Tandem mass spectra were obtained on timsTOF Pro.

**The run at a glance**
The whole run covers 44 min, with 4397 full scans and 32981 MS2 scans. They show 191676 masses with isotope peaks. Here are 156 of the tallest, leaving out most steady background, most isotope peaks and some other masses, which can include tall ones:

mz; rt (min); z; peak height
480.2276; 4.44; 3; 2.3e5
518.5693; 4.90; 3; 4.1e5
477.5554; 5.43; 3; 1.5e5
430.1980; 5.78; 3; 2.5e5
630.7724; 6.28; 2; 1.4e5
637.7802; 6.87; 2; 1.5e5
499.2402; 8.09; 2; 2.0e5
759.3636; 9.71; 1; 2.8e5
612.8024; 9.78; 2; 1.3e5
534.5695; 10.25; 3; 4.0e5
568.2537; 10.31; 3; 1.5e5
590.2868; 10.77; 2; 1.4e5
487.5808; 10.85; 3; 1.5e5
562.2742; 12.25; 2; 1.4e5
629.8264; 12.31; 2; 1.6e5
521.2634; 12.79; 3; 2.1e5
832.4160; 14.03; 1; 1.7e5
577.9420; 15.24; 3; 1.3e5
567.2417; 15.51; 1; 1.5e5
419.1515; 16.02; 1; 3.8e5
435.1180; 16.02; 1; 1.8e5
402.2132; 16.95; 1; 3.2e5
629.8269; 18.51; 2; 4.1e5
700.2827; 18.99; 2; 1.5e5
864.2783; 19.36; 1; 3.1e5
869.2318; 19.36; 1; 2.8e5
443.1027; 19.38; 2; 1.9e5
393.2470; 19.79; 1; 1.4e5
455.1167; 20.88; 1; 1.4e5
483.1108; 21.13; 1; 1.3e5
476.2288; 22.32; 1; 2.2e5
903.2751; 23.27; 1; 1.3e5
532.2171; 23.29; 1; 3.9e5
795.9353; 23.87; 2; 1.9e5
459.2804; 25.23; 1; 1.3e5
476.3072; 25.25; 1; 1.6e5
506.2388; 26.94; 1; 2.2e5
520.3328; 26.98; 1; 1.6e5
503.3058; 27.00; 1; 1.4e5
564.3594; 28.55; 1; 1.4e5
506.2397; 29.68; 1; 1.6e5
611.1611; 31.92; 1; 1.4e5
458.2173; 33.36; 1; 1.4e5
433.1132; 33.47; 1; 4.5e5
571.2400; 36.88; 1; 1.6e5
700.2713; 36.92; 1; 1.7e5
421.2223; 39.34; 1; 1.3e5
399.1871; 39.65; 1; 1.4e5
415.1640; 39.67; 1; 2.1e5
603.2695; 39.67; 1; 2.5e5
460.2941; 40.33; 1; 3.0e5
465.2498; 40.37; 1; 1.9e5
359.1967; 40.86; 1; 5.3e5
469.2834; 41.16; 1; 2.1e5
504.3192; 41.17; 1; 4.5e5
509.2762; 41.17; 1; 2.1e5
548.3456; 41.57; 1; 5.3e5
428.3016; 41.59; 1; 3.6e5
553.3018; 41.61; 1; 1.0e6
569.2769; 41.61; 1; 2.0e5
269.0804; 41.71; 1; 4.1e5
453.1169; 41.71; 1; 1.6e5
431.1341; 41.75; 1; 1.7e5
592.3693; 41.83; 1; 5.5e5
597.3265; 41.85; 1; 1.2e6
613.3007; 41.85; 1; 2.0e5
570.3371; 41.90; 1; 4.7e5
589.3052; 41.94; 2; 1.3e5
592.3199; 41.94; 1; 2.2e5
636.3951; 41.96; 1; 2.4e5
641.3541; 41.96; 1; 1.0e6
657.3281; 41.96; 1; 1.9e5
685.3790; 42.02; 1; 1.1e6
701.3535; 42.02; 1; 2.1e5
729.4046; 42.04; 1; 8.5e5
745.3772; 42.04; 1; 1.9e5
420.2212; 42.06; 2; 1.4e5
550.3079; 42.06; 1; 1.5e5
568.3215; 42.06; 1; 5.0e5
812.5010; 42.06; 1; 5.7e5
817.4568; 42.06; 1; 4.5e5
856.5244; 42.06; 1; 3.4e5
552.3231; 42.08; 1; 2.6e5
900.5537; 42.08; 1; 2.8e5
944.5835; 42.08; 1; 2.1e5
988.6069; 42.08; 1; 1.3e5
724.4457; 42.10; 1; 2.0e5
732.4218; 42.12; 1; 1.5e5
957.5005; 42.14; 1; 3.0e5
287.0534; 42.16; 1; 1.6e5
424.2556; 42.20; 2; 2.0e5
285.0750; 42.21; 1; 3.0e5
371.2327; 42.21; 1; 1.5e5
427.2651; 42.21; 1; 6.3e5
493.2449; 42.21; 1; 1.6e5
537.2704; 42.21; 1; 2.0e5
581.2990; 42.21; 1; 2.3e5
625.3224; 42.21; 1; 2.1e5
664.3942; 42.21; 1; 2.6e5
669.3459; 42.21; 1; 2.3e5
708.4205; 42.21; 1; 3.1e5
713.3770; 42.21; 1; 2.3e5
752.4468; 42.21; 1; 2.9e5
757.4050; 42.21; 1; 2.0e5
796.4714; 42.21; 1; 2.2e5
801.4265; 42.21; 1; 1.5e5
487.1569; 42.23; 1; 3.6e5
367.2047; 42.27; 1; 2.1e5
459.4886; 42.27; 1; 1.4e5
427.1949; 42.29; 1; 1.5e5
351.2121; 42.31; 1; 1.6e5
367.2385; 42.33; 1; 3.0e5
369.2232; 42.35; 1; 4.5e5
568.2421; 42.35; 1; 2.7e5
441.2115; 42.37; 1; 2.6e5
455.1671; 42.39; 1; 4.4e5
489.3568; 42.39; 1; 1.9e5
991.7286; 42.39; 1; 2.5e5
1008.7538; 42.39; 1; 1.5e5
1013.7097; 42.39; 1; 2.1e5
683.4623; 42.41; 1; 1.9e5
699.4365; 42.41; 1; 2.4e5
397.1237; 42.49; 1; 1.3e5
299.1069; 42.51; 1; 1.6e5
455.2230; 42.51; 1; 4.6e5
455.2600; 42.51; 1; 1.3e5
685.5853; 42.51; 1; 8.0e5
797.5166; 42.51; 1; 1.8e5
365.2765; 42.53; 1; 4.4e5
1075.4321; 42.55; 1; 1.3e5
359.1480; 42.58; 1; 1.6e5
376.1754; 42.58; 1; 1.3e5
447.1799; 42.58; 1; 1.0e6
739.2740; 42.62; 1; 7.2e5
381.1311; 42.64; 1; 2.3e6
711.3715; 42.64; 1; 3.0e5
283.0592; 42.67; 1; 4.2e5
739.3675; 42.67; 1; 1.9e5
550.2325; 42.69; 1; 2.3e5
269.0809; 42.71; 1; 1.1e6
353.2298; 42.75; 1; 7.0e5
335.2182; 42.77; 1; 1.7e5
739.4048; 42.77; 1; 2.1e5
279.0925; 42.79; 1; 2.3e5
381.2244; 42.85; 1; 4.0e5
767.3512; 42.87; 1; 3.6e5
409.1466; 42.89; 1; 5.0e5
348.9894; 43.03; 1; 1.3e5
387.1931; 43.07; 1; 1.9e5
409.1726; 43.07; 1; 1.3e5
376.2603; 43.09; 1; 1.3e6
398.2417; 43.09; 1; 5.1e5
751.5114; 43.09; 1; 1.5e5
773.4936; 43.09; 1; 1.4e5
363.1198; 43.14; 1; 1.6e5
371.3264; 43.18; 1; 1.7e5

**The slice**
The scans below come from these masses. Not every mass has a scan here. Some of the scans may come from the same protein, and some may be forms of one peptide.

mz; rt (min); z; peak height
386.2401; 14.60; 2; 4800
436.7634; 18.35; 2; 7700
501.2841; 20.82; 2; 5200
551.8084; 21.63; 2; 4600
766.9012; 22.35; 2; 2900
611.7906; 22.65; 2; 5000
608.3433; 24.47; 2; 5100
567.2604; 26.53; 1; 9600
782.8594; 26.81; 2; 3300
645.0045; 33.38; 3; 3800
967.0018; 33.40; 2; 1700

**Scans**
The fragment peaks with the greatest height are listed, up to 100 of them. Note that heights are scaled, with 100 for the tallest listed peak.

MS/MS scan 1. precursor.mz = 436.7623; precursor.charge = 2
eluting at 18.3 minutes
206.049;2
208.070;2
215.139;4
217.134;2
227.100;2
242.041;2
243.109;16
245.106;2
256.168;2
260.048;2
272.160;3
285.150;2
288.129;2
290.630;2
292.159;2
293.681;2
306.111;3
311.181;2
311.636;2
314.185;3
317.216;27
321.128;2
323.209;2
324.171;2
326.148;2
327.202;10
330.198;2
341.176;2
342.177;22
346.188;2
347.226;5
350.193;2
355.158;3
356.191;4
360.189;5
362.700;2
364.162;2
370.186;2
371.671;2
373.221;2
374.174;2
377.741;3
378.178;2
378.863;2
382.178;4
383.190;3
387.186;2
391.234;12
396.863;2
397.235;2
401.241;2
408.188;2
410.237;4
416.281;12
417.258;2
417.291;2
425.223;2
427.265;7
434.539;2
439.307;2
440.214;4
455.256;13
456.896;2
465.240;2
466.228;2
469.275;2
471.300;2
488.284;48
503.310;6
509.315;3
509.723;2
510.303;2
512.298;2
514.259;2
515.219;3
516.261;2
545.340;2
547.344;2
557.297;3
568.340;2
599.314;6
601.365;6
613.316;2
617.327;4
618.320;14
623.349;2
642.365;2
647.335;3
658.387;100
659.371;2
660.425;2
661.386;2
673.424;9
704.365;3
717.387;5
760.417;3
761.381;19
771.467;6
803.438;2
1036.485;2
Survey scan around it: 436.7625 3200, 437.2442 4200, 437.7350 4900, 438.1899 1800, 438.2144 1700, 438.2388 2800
Interpretation: TLGGQVLGK (confidence 0.99)
Peak assignments: {"y3": 317.216, "y4": 416.281, "y6": 601.365, "y7": 658.387, "y8": 771.467, "b2": 215.139, "b3": 272.160, "b5-NH3": 440.214, "int GGQ": 243.109, "int GGQV": 342.177, "int LGGQ": 356.191}

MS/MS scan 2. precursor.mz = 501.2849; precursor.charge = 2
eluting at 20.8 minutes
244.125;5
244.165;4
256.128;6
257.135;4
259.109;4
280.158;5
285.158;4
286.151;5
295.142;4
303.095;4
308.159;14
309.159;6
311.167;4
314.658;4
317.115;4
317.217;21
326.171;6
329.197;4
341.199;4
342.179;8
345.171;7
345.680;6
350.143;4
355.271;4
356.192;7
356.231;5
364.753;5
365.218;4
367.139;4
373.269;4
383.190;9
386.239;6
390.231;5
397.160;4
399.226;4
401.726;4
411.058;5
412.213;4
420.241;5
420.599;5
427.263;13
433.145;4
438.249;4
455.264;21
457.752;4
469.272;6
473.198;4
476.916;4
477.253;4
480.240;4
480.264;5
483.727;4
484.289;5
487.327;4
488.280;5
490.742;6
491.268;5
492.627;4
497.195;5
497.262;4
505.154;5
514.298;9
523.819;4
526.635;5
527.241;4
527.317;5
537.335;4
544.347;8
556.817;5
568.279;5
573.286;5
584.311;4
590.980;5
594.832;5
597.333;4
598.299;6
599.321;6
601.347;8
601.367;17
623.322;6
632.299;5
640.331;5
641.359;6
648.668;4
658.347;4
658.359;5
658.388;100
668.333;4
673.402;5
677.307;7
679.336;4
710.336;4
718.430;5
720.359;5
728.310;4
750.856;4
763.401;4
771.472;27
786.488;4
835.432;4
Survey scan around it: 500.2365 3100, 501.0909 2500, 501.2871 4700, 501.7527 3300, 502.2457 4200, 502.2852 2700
Relative to scan 1, this peptide measures about 129.05 Da heavier. Shared peaks include scan 1's y3, y6, y7 and y8.
Interpretation: ETLGGQVLGK (confidence 0.99)
Peak assignments: {"y3": 317.217, "y5": 544.347, "y6": 601.367, "y7": 658.388, "y8": 771.472, "y8^2+": 386.239, "y5-NH3": 527.317, "y7-NH3": 641.359, "b3-H2O": 326.171, "b4-H2O": 383.190, "int GQV": 285.158, "int GGQV": 342.179, "int LGGQ": 356.192}

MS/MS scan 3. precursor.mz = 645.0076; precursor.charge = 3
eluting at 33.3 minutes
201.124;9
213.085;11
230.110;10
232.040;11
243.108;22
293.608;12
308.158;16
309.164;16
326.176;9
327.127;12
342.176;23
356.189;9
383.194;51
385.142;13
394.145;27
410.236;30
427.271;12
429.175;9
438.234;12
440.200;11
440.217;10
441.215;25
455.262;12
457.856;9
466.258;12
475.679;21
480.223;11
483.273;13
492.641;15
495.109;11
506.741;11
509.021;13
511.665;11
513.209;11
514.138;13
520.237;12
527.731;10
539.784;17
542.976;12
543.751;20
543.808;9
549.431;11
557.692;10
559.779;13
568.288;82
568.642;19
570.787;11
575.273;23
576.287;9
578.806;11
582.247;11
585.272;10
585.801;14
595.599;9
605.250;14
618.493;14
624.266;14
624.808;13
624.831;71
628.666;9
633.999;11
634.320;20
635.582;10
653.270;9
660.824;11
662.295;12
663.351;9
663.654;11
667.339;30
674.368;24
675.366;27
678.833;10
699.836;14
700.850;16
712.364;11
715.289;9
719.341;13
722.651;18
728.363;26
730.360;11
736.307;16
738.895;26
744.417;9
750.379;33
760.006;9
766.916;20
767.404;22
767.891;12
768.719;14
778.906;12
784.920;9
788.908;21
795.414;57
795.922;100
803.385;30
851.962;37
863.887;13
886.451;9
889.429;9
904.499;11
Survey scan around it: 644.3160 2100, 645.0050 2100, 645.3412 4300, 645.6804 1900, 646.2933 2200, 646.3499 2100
Interpretation: ETLGGQVLGKFVENADGAK (confidence 0.99)
Peak assignments: {"y6": 575.273, "y8": 803.385, "y10^2+": 539.784, "y11^2+": 568.288, "y12^2+": 624.831, "y13^2+": 674.368, "y15^2+": 766.916, "y16^2+": 795.414, "y17^2+": 851.962, "y2-NH3": 201.124, "y11-NH3^2+": 559.779, "b2-H2O": 213.085, "b3-H2O": 326.176, "b4-H2O": 383.194, "b5-H2O": 440.217, "b7-H2O": 667.339, "b10-H2O^2+": 483.273, "int GGQ": 243.108, "int GGQV": 342.176, "int LGGQ": 356.189, "y16^2+ iso1": 795.922}

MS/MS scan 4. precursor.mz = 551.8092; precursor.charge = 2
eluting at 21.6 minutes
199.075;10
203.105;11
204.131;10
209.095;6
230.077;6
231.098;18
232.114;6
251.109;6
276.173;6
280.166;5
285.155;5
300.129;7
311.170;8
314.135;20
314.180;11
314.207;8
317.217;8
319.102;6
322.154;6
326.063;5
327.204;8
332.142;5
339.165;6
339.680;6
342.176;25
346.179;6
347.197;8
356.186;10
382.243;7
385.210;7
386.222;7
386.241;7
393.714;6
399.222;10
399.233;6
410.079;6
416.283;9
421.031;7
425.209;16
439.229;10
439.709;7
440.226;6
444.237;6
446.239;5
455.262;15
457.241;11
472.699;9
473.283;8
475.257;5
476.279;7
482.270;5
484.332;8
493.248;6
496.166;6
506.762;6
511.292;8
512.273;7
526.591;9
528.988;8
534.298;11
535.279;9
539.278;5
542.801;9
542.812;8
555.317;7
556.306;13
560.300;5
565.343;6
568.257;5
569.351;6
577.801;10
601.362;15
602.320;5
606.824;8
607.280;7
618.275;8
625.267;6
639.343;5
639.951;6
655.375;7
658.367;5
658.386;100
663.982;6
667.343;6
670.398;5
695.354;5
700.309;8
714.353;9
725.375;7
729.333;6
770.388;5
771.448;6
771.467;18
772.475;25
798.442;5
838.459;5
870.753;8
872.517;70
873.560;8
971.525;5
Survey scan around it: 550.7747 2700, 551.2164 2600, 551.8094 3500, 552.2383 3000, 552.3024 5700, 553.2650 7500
Relative to scan 2, this peptide measures about 101.05 Da heavier. Shared peaks include that scan's y3, y6, y7, y8 and y8^2+.
Interpretation: TETLGGQVLGK (confidence 0.99)
Peak assignments: {"y2": 204.131, "y3": 317.217, "y4": 416.283, "y6": 601.362, "y7": 658.386, "y8": 771.467, "y8^2+": 386.241, "y9": 872.517, "b2": 231.098, "b3": 332.142, "b3-H2O": 314.135, "a2": 203.105, "p-H2O^2+": 542.801, "int GQV": 285.155, "int GGQV": 342.176}

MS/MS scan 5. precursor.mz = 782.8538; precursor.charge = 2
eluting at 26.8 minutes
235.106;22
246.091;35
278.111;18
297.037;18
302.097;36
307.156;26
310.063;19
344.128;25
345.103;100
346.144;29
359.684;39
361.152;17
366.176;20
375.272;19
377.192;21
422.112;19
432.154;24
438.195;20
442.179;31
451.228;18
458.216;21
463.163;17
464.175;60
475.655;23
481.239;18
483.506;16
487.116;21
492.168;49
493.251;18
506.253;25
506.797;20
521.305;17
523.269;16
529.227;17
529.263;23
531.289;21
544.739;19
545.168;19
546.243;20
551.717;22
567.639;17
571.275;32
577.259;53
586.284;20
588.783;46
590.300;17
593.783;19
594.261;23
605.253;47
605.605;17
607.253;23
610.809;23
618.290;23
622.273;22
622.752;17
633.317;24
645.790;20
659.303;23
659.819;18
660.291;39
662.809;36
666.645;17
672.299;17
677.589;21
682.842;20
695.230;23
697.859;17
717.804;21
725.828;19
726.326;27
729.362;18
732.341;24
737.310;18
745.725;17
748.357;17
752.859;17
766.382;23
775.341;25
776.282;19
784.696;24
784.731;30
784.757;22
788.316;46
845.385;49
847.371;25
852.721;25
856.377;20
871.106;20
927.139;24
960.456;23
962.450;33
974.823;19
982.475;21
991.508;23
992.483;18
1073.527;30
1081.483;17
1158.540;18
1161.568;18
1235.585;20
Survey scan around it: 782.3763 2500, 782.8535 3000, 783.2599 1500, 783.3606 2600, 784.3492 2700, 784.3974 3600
Interpretation: DNDFISNKGGGVMNP (confidence 0.55)
Peak assignments: {"y3": 361.152, "y10": 960.456, "y11": 1073.527, "y12^2+": 610.809, "b3": 345.103, "b4": 492.168, "b5": 605.253, "y3-NH3": 344.128, "y9-NH3": 856.377, "y13-NH3^2+": 659.819, "b7-H2O": 788.316, "b11-NH3^2+": 544.739, "b12-H2O^2+": 593.783, "b12-NH3^2+": 594.261, "b13-H2O^2+": 659.303, "a4": 464.175, "a5": 577.259}

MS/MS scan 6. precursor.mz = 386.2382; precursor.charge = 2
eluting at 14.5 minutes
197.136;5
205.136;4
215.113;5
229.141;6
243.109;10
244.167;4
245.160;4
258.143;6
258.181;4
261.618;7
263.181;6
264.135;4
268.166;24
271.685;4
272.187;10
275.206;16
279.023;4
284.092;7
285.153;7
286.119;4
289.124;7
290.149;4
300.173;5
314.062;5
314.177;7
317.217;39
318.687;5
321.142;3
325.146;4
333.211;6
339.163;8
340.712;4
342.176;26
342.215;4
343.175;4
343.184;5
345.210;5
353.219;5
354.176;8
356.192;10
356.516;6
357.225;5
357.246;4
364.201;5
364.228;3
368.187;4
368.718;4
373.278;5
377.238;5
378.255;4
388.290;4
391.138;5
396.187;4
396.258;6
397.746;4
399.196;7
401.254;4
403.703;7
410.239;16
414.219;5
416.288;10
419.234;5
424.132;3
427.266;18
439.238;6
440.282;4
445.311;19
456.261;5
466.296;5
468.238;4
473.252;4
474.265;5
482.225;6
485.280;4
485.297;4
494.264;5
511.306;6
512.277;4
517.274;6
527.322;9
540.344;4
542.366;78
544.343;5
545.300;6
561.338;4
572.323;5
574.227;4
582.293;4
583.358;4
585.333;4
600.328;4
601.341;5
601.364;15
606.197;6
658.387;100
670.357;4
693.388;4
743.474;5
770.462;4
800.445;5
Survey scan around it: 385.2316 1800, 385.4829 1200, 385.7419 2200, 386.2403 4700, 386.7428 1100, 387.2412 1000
Relative to scan 1, this peptide measures about 101.05 Da lighter. The peaks in common include that scan's y3, y4, y6 and y7.
Interpretation: LGGQVLGK (confidence 0.99)
Peak assignments: {"y3": 317.217, "y4": 416.288, "y5": 544.343, "y6": 601.364, "y7": 658.387, "b4": 356.192, "y5-NH3": 527.322, "b4-NH3": 339.163, "p-H2O^2+": 377.238, "int GGQ": 243.109, "int GQV": 285.153, "int GGQV": 342.176}

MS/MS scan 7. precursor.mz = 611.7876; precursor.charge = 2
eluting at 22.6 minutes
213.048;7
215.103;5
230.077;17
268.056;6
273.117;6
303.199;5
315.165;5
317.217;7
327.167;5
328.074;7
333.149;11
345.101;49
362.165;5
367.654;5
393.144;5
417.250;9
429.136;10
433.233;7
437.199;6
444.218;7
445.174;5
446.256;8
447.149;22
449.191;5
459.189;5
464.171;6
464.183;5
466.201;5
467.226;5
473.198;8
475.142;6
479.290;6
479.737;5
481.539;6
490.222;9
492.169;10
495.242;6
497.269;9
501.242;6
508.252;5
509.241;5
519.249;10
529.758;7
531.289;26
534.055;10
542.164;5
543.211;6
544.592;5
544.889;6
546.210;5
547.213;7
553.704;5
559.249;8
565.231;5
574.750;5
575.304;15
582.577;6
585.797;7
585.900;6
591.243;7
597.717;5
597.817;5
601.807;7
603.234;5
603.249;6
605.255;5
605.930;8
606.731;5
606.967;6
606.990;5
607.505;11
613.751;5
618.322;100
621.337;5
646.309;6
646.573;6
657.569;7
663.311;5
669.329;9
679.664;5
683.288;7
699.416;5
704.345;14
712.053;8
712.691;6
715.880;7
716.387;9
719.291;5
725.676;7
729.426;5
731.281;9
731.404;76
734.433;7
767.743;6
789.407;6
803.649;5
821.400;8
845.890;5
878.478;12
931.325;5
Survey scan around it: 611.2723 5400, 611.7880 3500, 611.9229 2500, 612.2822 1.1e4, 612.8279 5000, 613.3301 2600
Interpretation: DNDFISNKGGGV (confidence 0.99)
Peak assignments: {"y5": 417.250, "y6": 531.289, "y7": 618.322, "y8": 731.404, "y9": 878.478, "b2": 230.077, "b3": 345.101, "b4": 492.169, "b5": 605.255, "b2-NH3": 213.048, "b3-NH3": 328.074, "b4-NH3": 475.142, "int ISN": 315.165}

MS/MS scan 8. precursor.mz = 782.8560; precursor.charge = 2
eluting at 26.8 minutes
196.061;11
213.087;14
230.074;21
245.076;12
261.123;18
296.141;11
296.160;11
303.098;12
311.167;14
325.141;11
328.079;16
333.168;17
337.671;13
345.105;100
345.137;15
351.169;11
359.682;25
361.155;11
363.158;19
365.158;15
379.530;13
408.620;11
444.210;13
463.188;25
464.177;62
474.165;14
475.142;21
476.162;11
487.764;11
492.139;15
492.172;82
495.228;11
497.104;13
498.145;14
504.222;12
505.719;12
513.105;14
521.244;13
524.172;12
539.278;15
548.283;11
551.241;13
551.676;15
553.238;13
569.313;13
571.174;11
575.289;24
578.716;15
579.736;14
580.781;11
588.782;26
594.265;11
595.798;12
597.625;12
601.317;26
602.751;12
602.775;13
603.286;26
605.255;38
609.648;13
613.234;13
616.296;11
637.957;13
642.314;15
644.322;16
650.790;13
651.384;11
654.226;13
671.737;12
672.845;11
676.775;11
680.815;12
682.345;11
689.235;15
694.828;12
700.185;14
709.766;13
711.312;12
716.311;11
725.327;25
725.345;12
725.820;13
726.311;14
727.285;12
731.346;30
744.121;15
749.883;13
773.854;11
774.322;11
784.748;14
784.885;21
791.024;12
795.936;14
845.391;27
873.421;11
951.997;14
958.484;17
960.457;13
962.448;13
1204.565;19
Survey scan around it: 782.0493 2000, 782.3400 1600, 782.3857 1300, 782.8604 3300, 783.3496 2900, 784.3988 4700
Compared with scan 7, this peptide measures about 342.14 Da heavier. The peaks in common include scan 7's b2, b3, b4 and b5. Shifted by that mass: scan 7's y6 to 873.421 (y9 here), y7 to 960.457 (y10 here).
Interpretation: DNDFISNKGGGVMNP (confidence 0.99)
Peak assignments: {"y3": 361.155, "y9": 873.421, "y10": 960.457, "y14^2+": 725.345, "b2": 230.074, "b3": 345.105, "b4": 492.172, "b5": 605.255, "b11^2+": 553.238, "b12": 1204.565, "b12^2+": 602.775, "b14^2+": 725.327, "y2-NH3": 213.087, "b3-NH3": 328.079, "b4-H2O": 474.165, "b4-NH3": 475.142, "b12-NH3^2+": 594.265, "b14-H2O^2+": 716.311, "a4": 464.177, "p-H2O^2+": 773.854}

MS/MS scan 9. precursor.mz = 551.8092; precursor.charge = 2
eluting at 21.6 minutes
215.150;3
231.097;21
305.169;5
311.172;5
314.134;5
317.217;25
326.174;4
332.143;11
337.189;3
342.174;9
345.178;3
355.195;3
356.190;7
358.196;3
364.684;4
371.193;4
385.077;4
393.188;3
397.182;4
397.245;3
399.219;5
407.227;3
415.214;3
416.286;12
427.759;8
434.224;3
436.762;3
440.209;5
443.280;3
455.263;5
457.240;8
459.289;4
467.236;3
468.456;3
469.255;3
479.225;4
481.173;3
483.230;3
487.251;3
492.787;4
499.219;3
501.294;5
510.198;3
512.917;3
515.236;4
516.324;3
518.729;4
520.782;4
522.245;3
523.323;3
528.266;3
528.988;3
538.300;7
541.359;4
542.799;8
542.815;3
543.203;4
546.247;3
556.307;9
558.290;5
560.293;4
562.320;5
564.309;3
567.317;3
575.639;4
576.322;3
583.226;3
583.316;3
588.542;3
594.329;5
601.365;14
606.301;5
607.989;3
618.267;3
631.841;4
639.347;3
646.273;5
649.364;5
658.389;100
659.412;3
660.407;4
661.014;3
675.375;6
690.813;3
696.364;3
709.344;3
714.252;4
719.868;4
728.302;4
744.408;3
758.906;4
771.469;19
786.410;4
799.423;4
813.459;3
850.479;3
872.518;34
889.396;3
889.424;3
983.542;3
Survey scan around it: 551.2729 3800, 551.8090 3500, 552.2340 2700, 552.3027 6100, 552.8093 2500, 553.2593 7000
The same precursor as scan 4 and at about the same time. Shared peaks include that scan's b2, b3, y3, y4, y6, y7, y8 and y9.
Interpretation: TETLGGQVLGK (confidence 0.99)
Peak assignments: {"y3": 317.217, "y4": 416.286, "y6": 601.365, "y7": 658.389, "y8": 771.469, "y9": 872.518, "y9^2+": 436.762, "b2": 231.097, "b3": 332.143, "y9-H2O^2+": 427.759, "y10-H2O": 983.542, "b3-H2O": 314.134, "p-H2O^2+": 542.799, "int GGQV": 342.174, "int LGGQ": 356.190}

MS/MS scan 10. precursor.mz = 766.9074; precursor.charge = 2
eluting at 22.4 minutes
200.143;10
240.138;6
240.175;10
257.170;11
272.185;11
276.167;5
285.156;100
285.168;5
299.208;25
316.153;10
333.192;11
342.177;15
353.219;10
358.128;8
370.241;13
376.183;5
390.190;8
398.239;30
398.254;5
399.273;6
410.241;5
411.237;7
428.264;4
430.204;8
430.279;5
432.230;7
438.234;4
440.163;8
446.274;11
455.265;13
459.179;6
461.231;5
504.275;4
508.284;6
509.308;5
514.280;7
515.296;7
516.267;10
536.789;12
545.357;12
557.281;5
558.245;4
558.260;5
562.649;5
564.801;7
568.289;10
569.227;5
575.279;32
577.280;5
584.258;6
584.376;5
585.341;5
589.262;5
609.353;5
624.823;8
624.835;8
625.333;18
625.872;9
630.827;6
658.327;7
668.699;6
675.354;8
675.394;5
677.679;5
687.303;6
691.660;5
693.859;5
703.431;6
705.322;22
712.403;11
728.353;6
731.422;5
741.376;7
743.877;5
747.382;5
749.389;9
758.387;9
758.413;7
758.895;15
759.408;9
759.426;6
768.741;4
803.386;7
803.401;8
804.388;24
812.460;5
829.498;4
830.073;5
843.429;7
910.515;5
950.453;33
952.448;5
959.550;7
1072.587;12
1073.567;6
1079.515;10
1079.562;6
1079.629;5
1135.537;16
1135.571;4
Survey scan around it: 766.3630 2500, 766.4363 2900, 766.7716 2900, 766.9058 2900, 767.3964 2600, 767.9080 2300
Relative to scan 3, the neutral mass is about 400.20 Da lighter. The peaks in common include that scan's y6, y8, y11^2+ and y12^2+.
Interpretation: GQVLGKFVENADGAK (confidence 0.99)
Peak assignments: {"y5": 461.231, "y6": 575.279, "y8": 803.386, "y9": 950.453, "y11": 1135.571, "y11^2+": 568.289, "y12^2+": 624.835, "b3": 285.156, "b4": 398.239, "b5": 455.265, "b8": 829.498, "b10": 1072.587, "b10^2+": 536.789, "b13^2+": 658.327, "b14^2+": 693.859, "y6-NH3": 558.245, "y7-NH3": 687.303, "b5-NH3": 438.234, "b7-H2O": 712.403, "b8-NH3": 812.460, "p-NH3^2+": 758.387, "int LGK": 299.208, "int GKF": 333.192, "int LGKF": 446.274, "p-NH3^2+ iso1": 758.895}

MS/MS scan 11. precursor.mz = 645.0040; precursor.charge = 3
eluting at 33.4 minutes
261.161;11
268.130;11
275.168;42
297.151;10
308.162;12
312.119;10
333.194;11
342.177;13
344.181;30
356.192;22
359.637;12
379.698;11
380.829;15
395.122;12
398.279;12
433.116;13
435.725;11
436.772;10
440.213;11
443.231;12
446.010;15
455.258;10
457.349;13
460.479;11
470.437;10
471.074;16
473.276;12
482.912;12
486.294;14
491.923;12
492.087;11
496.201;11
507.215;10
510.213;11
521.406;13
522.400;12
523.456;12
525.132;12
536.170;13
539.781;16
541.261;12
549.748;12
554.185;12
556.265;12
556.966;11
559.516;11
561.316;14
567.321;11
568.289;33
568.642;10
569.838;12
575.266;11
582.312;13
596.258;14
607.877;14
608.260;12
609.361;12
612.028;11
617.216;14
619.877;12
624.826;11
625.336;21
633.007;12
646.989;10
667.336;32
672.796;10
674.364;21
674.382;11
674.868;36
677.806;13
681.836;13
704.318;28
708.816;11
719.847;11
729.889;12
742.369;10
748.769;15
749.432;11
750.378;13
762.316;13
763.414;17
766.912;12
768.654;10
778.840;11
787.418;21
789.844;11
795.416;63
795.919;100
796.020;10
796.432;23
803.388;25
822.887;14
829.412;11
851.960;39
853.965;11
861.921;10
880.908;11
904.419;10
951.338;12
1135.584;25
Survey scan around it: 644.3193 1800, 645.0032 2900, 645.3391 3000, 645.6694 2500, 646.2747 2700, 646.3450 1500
Same precursor as scan 3 and at about the same time. The peaks in common include that scan's y8, y10^2+, y11^2+, y12^2+, y13^2+, y15^2+, y16^2+ and y17^2+.
Interpretation: ETLGGQVLGKFVENADGAK (confidence 0.99)
Peak assignments: {"y3": 275.168, "y7": 704.318, "y8": 803.388, "y10^2+": 539.781, "y11": 1135.584, "y11^2+": 568.289, "y12^2+": 624.826, "y13^2+": 674.364, "y15^2+": 766.912, "y16^2+": 795.416, "y17^2+": 851.960, "b3": 344.181, "y5-H2O": 443.231, "y14-NH3^2+": 729.889, "b5-H2O": 440.213, "b7-H2O": 667.336, "int GKF": 333.194, "int GGQV": 342.177, "int LGGQ": 356.192, "y16^2+ iso1": 795.919}

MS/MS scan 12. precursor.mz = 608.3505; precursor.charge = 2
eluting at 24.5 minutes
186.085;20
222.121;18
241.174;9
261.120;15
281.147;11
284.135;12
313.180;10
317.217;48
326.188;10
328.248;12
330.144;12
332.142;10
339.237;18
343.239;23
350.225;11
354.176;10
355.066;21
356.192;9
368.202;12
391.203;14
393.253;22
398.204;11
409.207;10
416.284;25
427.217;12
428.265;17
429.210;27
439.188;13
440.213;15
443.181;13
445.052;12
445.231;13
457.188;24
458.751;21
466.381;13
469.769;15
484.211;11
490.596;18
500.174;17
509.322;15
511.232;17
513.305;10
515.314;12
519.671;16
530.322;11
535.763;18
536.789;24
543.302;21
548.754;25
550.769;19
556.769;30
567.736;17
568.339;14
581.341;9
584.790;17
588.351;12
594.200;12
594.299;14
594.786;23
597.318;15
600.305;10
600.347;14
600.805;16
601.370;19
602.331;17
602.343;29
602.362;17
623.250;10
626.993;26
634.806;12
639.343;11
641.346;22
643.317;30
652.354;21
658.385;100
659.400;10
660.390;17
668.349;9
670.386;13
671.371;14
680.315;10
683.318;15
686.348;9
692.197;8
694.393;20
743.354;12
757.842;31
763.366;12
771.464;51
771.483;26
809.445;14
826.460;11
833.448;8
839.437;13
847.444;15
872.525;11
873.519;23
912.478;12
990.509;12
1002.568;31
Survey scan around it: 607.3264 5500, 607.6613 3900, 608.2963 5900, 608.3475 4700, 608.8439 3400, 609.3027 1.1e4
Compared with scan 4, this peptide measures about 113.08 Da heavier. Recurring here: that scan's y3, y4, y6, y7, y8 and y9. Shifted by that mass: that scan's b3 to 445.231 (b4 here).
Interpretation: ITETLGGQVLGK (confidence 0.99)
Peak assignments: {"y3": 317.217, "y4": 416.284, "y6": 601.370, "y7": 658.385, "y8": 771.464, "y9": 872.525, "b4": 445.231, "y7-NH3": 641.346, "y11-NH3^2+": 543.302, "b4-H2O": 427.217, "b6-H2O": 597.318}

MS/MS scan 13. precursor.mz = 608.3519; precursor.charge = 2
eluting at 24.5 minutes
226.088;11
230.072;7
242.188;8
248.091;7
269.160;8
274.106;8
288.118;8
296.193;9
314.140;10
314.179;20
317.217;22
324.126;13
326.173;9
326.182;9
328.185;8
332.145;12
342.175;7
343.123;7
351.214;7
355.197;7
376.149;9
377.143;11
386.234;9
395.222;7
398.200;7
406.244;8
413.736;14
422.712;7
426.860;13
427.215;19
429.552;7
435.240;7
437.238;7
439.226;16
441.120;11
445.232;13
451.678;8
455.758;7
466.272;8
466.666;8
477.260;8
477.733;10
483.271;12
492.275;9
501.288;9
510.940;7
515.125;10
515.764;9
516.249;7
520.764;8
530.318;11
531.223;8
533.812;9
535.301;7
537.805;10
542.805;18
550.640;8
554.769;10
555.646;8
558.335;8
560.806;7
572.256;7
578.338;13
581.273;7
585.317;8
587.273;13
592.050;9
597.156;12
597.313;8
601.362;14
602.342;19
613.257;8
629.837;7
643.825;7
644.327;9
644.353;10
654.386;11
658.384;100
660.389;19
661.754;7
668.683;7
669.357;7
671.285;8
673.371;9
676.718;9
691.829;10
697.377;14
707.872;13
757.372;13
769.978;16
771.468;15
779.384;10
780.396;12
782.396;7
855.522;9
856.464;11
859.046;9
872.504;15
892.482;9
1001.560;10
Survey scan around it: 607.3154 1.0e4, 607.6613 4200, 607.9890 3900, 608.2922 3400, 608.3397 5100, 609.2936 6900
The same precursor as scan 12 and at about the same time. The peaks in common include that scan's b4, y3, y6, y7 and y8.
Interpretation: ITETLGGQVLGK (confidence 0.99)
Peak assignments: {"y3": 317.217, "y6": 601.362, "y7": 658.384, "y8": 771.468, "y8^2+": 386.234, "y9": 872.504, "y10": 1001.560, "y10^2+": 501.288, "b4": 445.232, "y10-H2O^2+": 492.275, "y11-H2O^2+": 542.805, "b3-H2O": 326.173, "b4-H2O": 427.215, "b6-H2O": 597.313, "b8-H2O": 782.396, "int TET": 332.145, "int GGQV": 342.175}

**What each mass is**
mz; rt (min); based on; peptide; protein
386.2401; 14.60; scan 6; LGGQVLGK; Late embryogenesis abundant protein D-34-like isoform X1 (A0A1S3DX03)
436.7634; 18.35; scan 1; TLGGQVLGK; Late embryogenesis abundant protein D-34-like isoform X1 (A0A1S3DX03)
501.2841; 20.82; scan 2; ETLGGQVLGK; Late embryogenesis abundant protein D-34-like isoform X1 (A0A1S3DX03)
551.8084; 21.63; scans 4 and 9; TETLGGQVLGK; Late embryogenesis abundant protein D-34-like isoform X1 (A0A1S3DX03)
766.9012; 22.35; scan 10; GQVLGKFVENADGAK; Late embryogenesis abundant protein D-34-like isoform X1 (A0A1S3DX03)
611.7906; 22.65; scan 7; DNDFISNKGGGV; Late embryogenesis abundant protein D-34-like isoform X1 (A0A1S3DX03)
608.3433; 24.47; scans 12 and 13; ITETLGGQVLGK; Late embryogenesis abundant protein D-34-like isoform X1 (A0A1S3DX03)
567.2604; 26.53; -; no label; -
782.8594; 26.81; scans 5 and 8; DNDFISNKGGGVMNP; Late embryogenesis abundant protein D-34-like isoform X1 (A0A1S3DX03)
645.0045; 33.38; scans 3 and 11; ETLGGQVLGKFVENADGAK; Late embryogenesis abundant protein D-34-like isoform X1 (A0A1S3DX03)
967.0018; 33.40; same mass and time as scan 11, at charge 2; ETLGGQVLGKFVENADGAK; Late embryogenesis abundant protein D-34-like isoform X1 (A0A1S3DX03)

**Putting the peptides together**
- Scans 1, 2, 3, 4, 6, 7, 8, 9, 10, 11, 12 and 13: 9 peptides of Late embryogenesis abundant protein D-34-like isoform X1 (LOC101495601, A0A1S3DX03). These scans cover residues 99-119 and 148-162 of its 210 residues. Scan 5 may belong here too.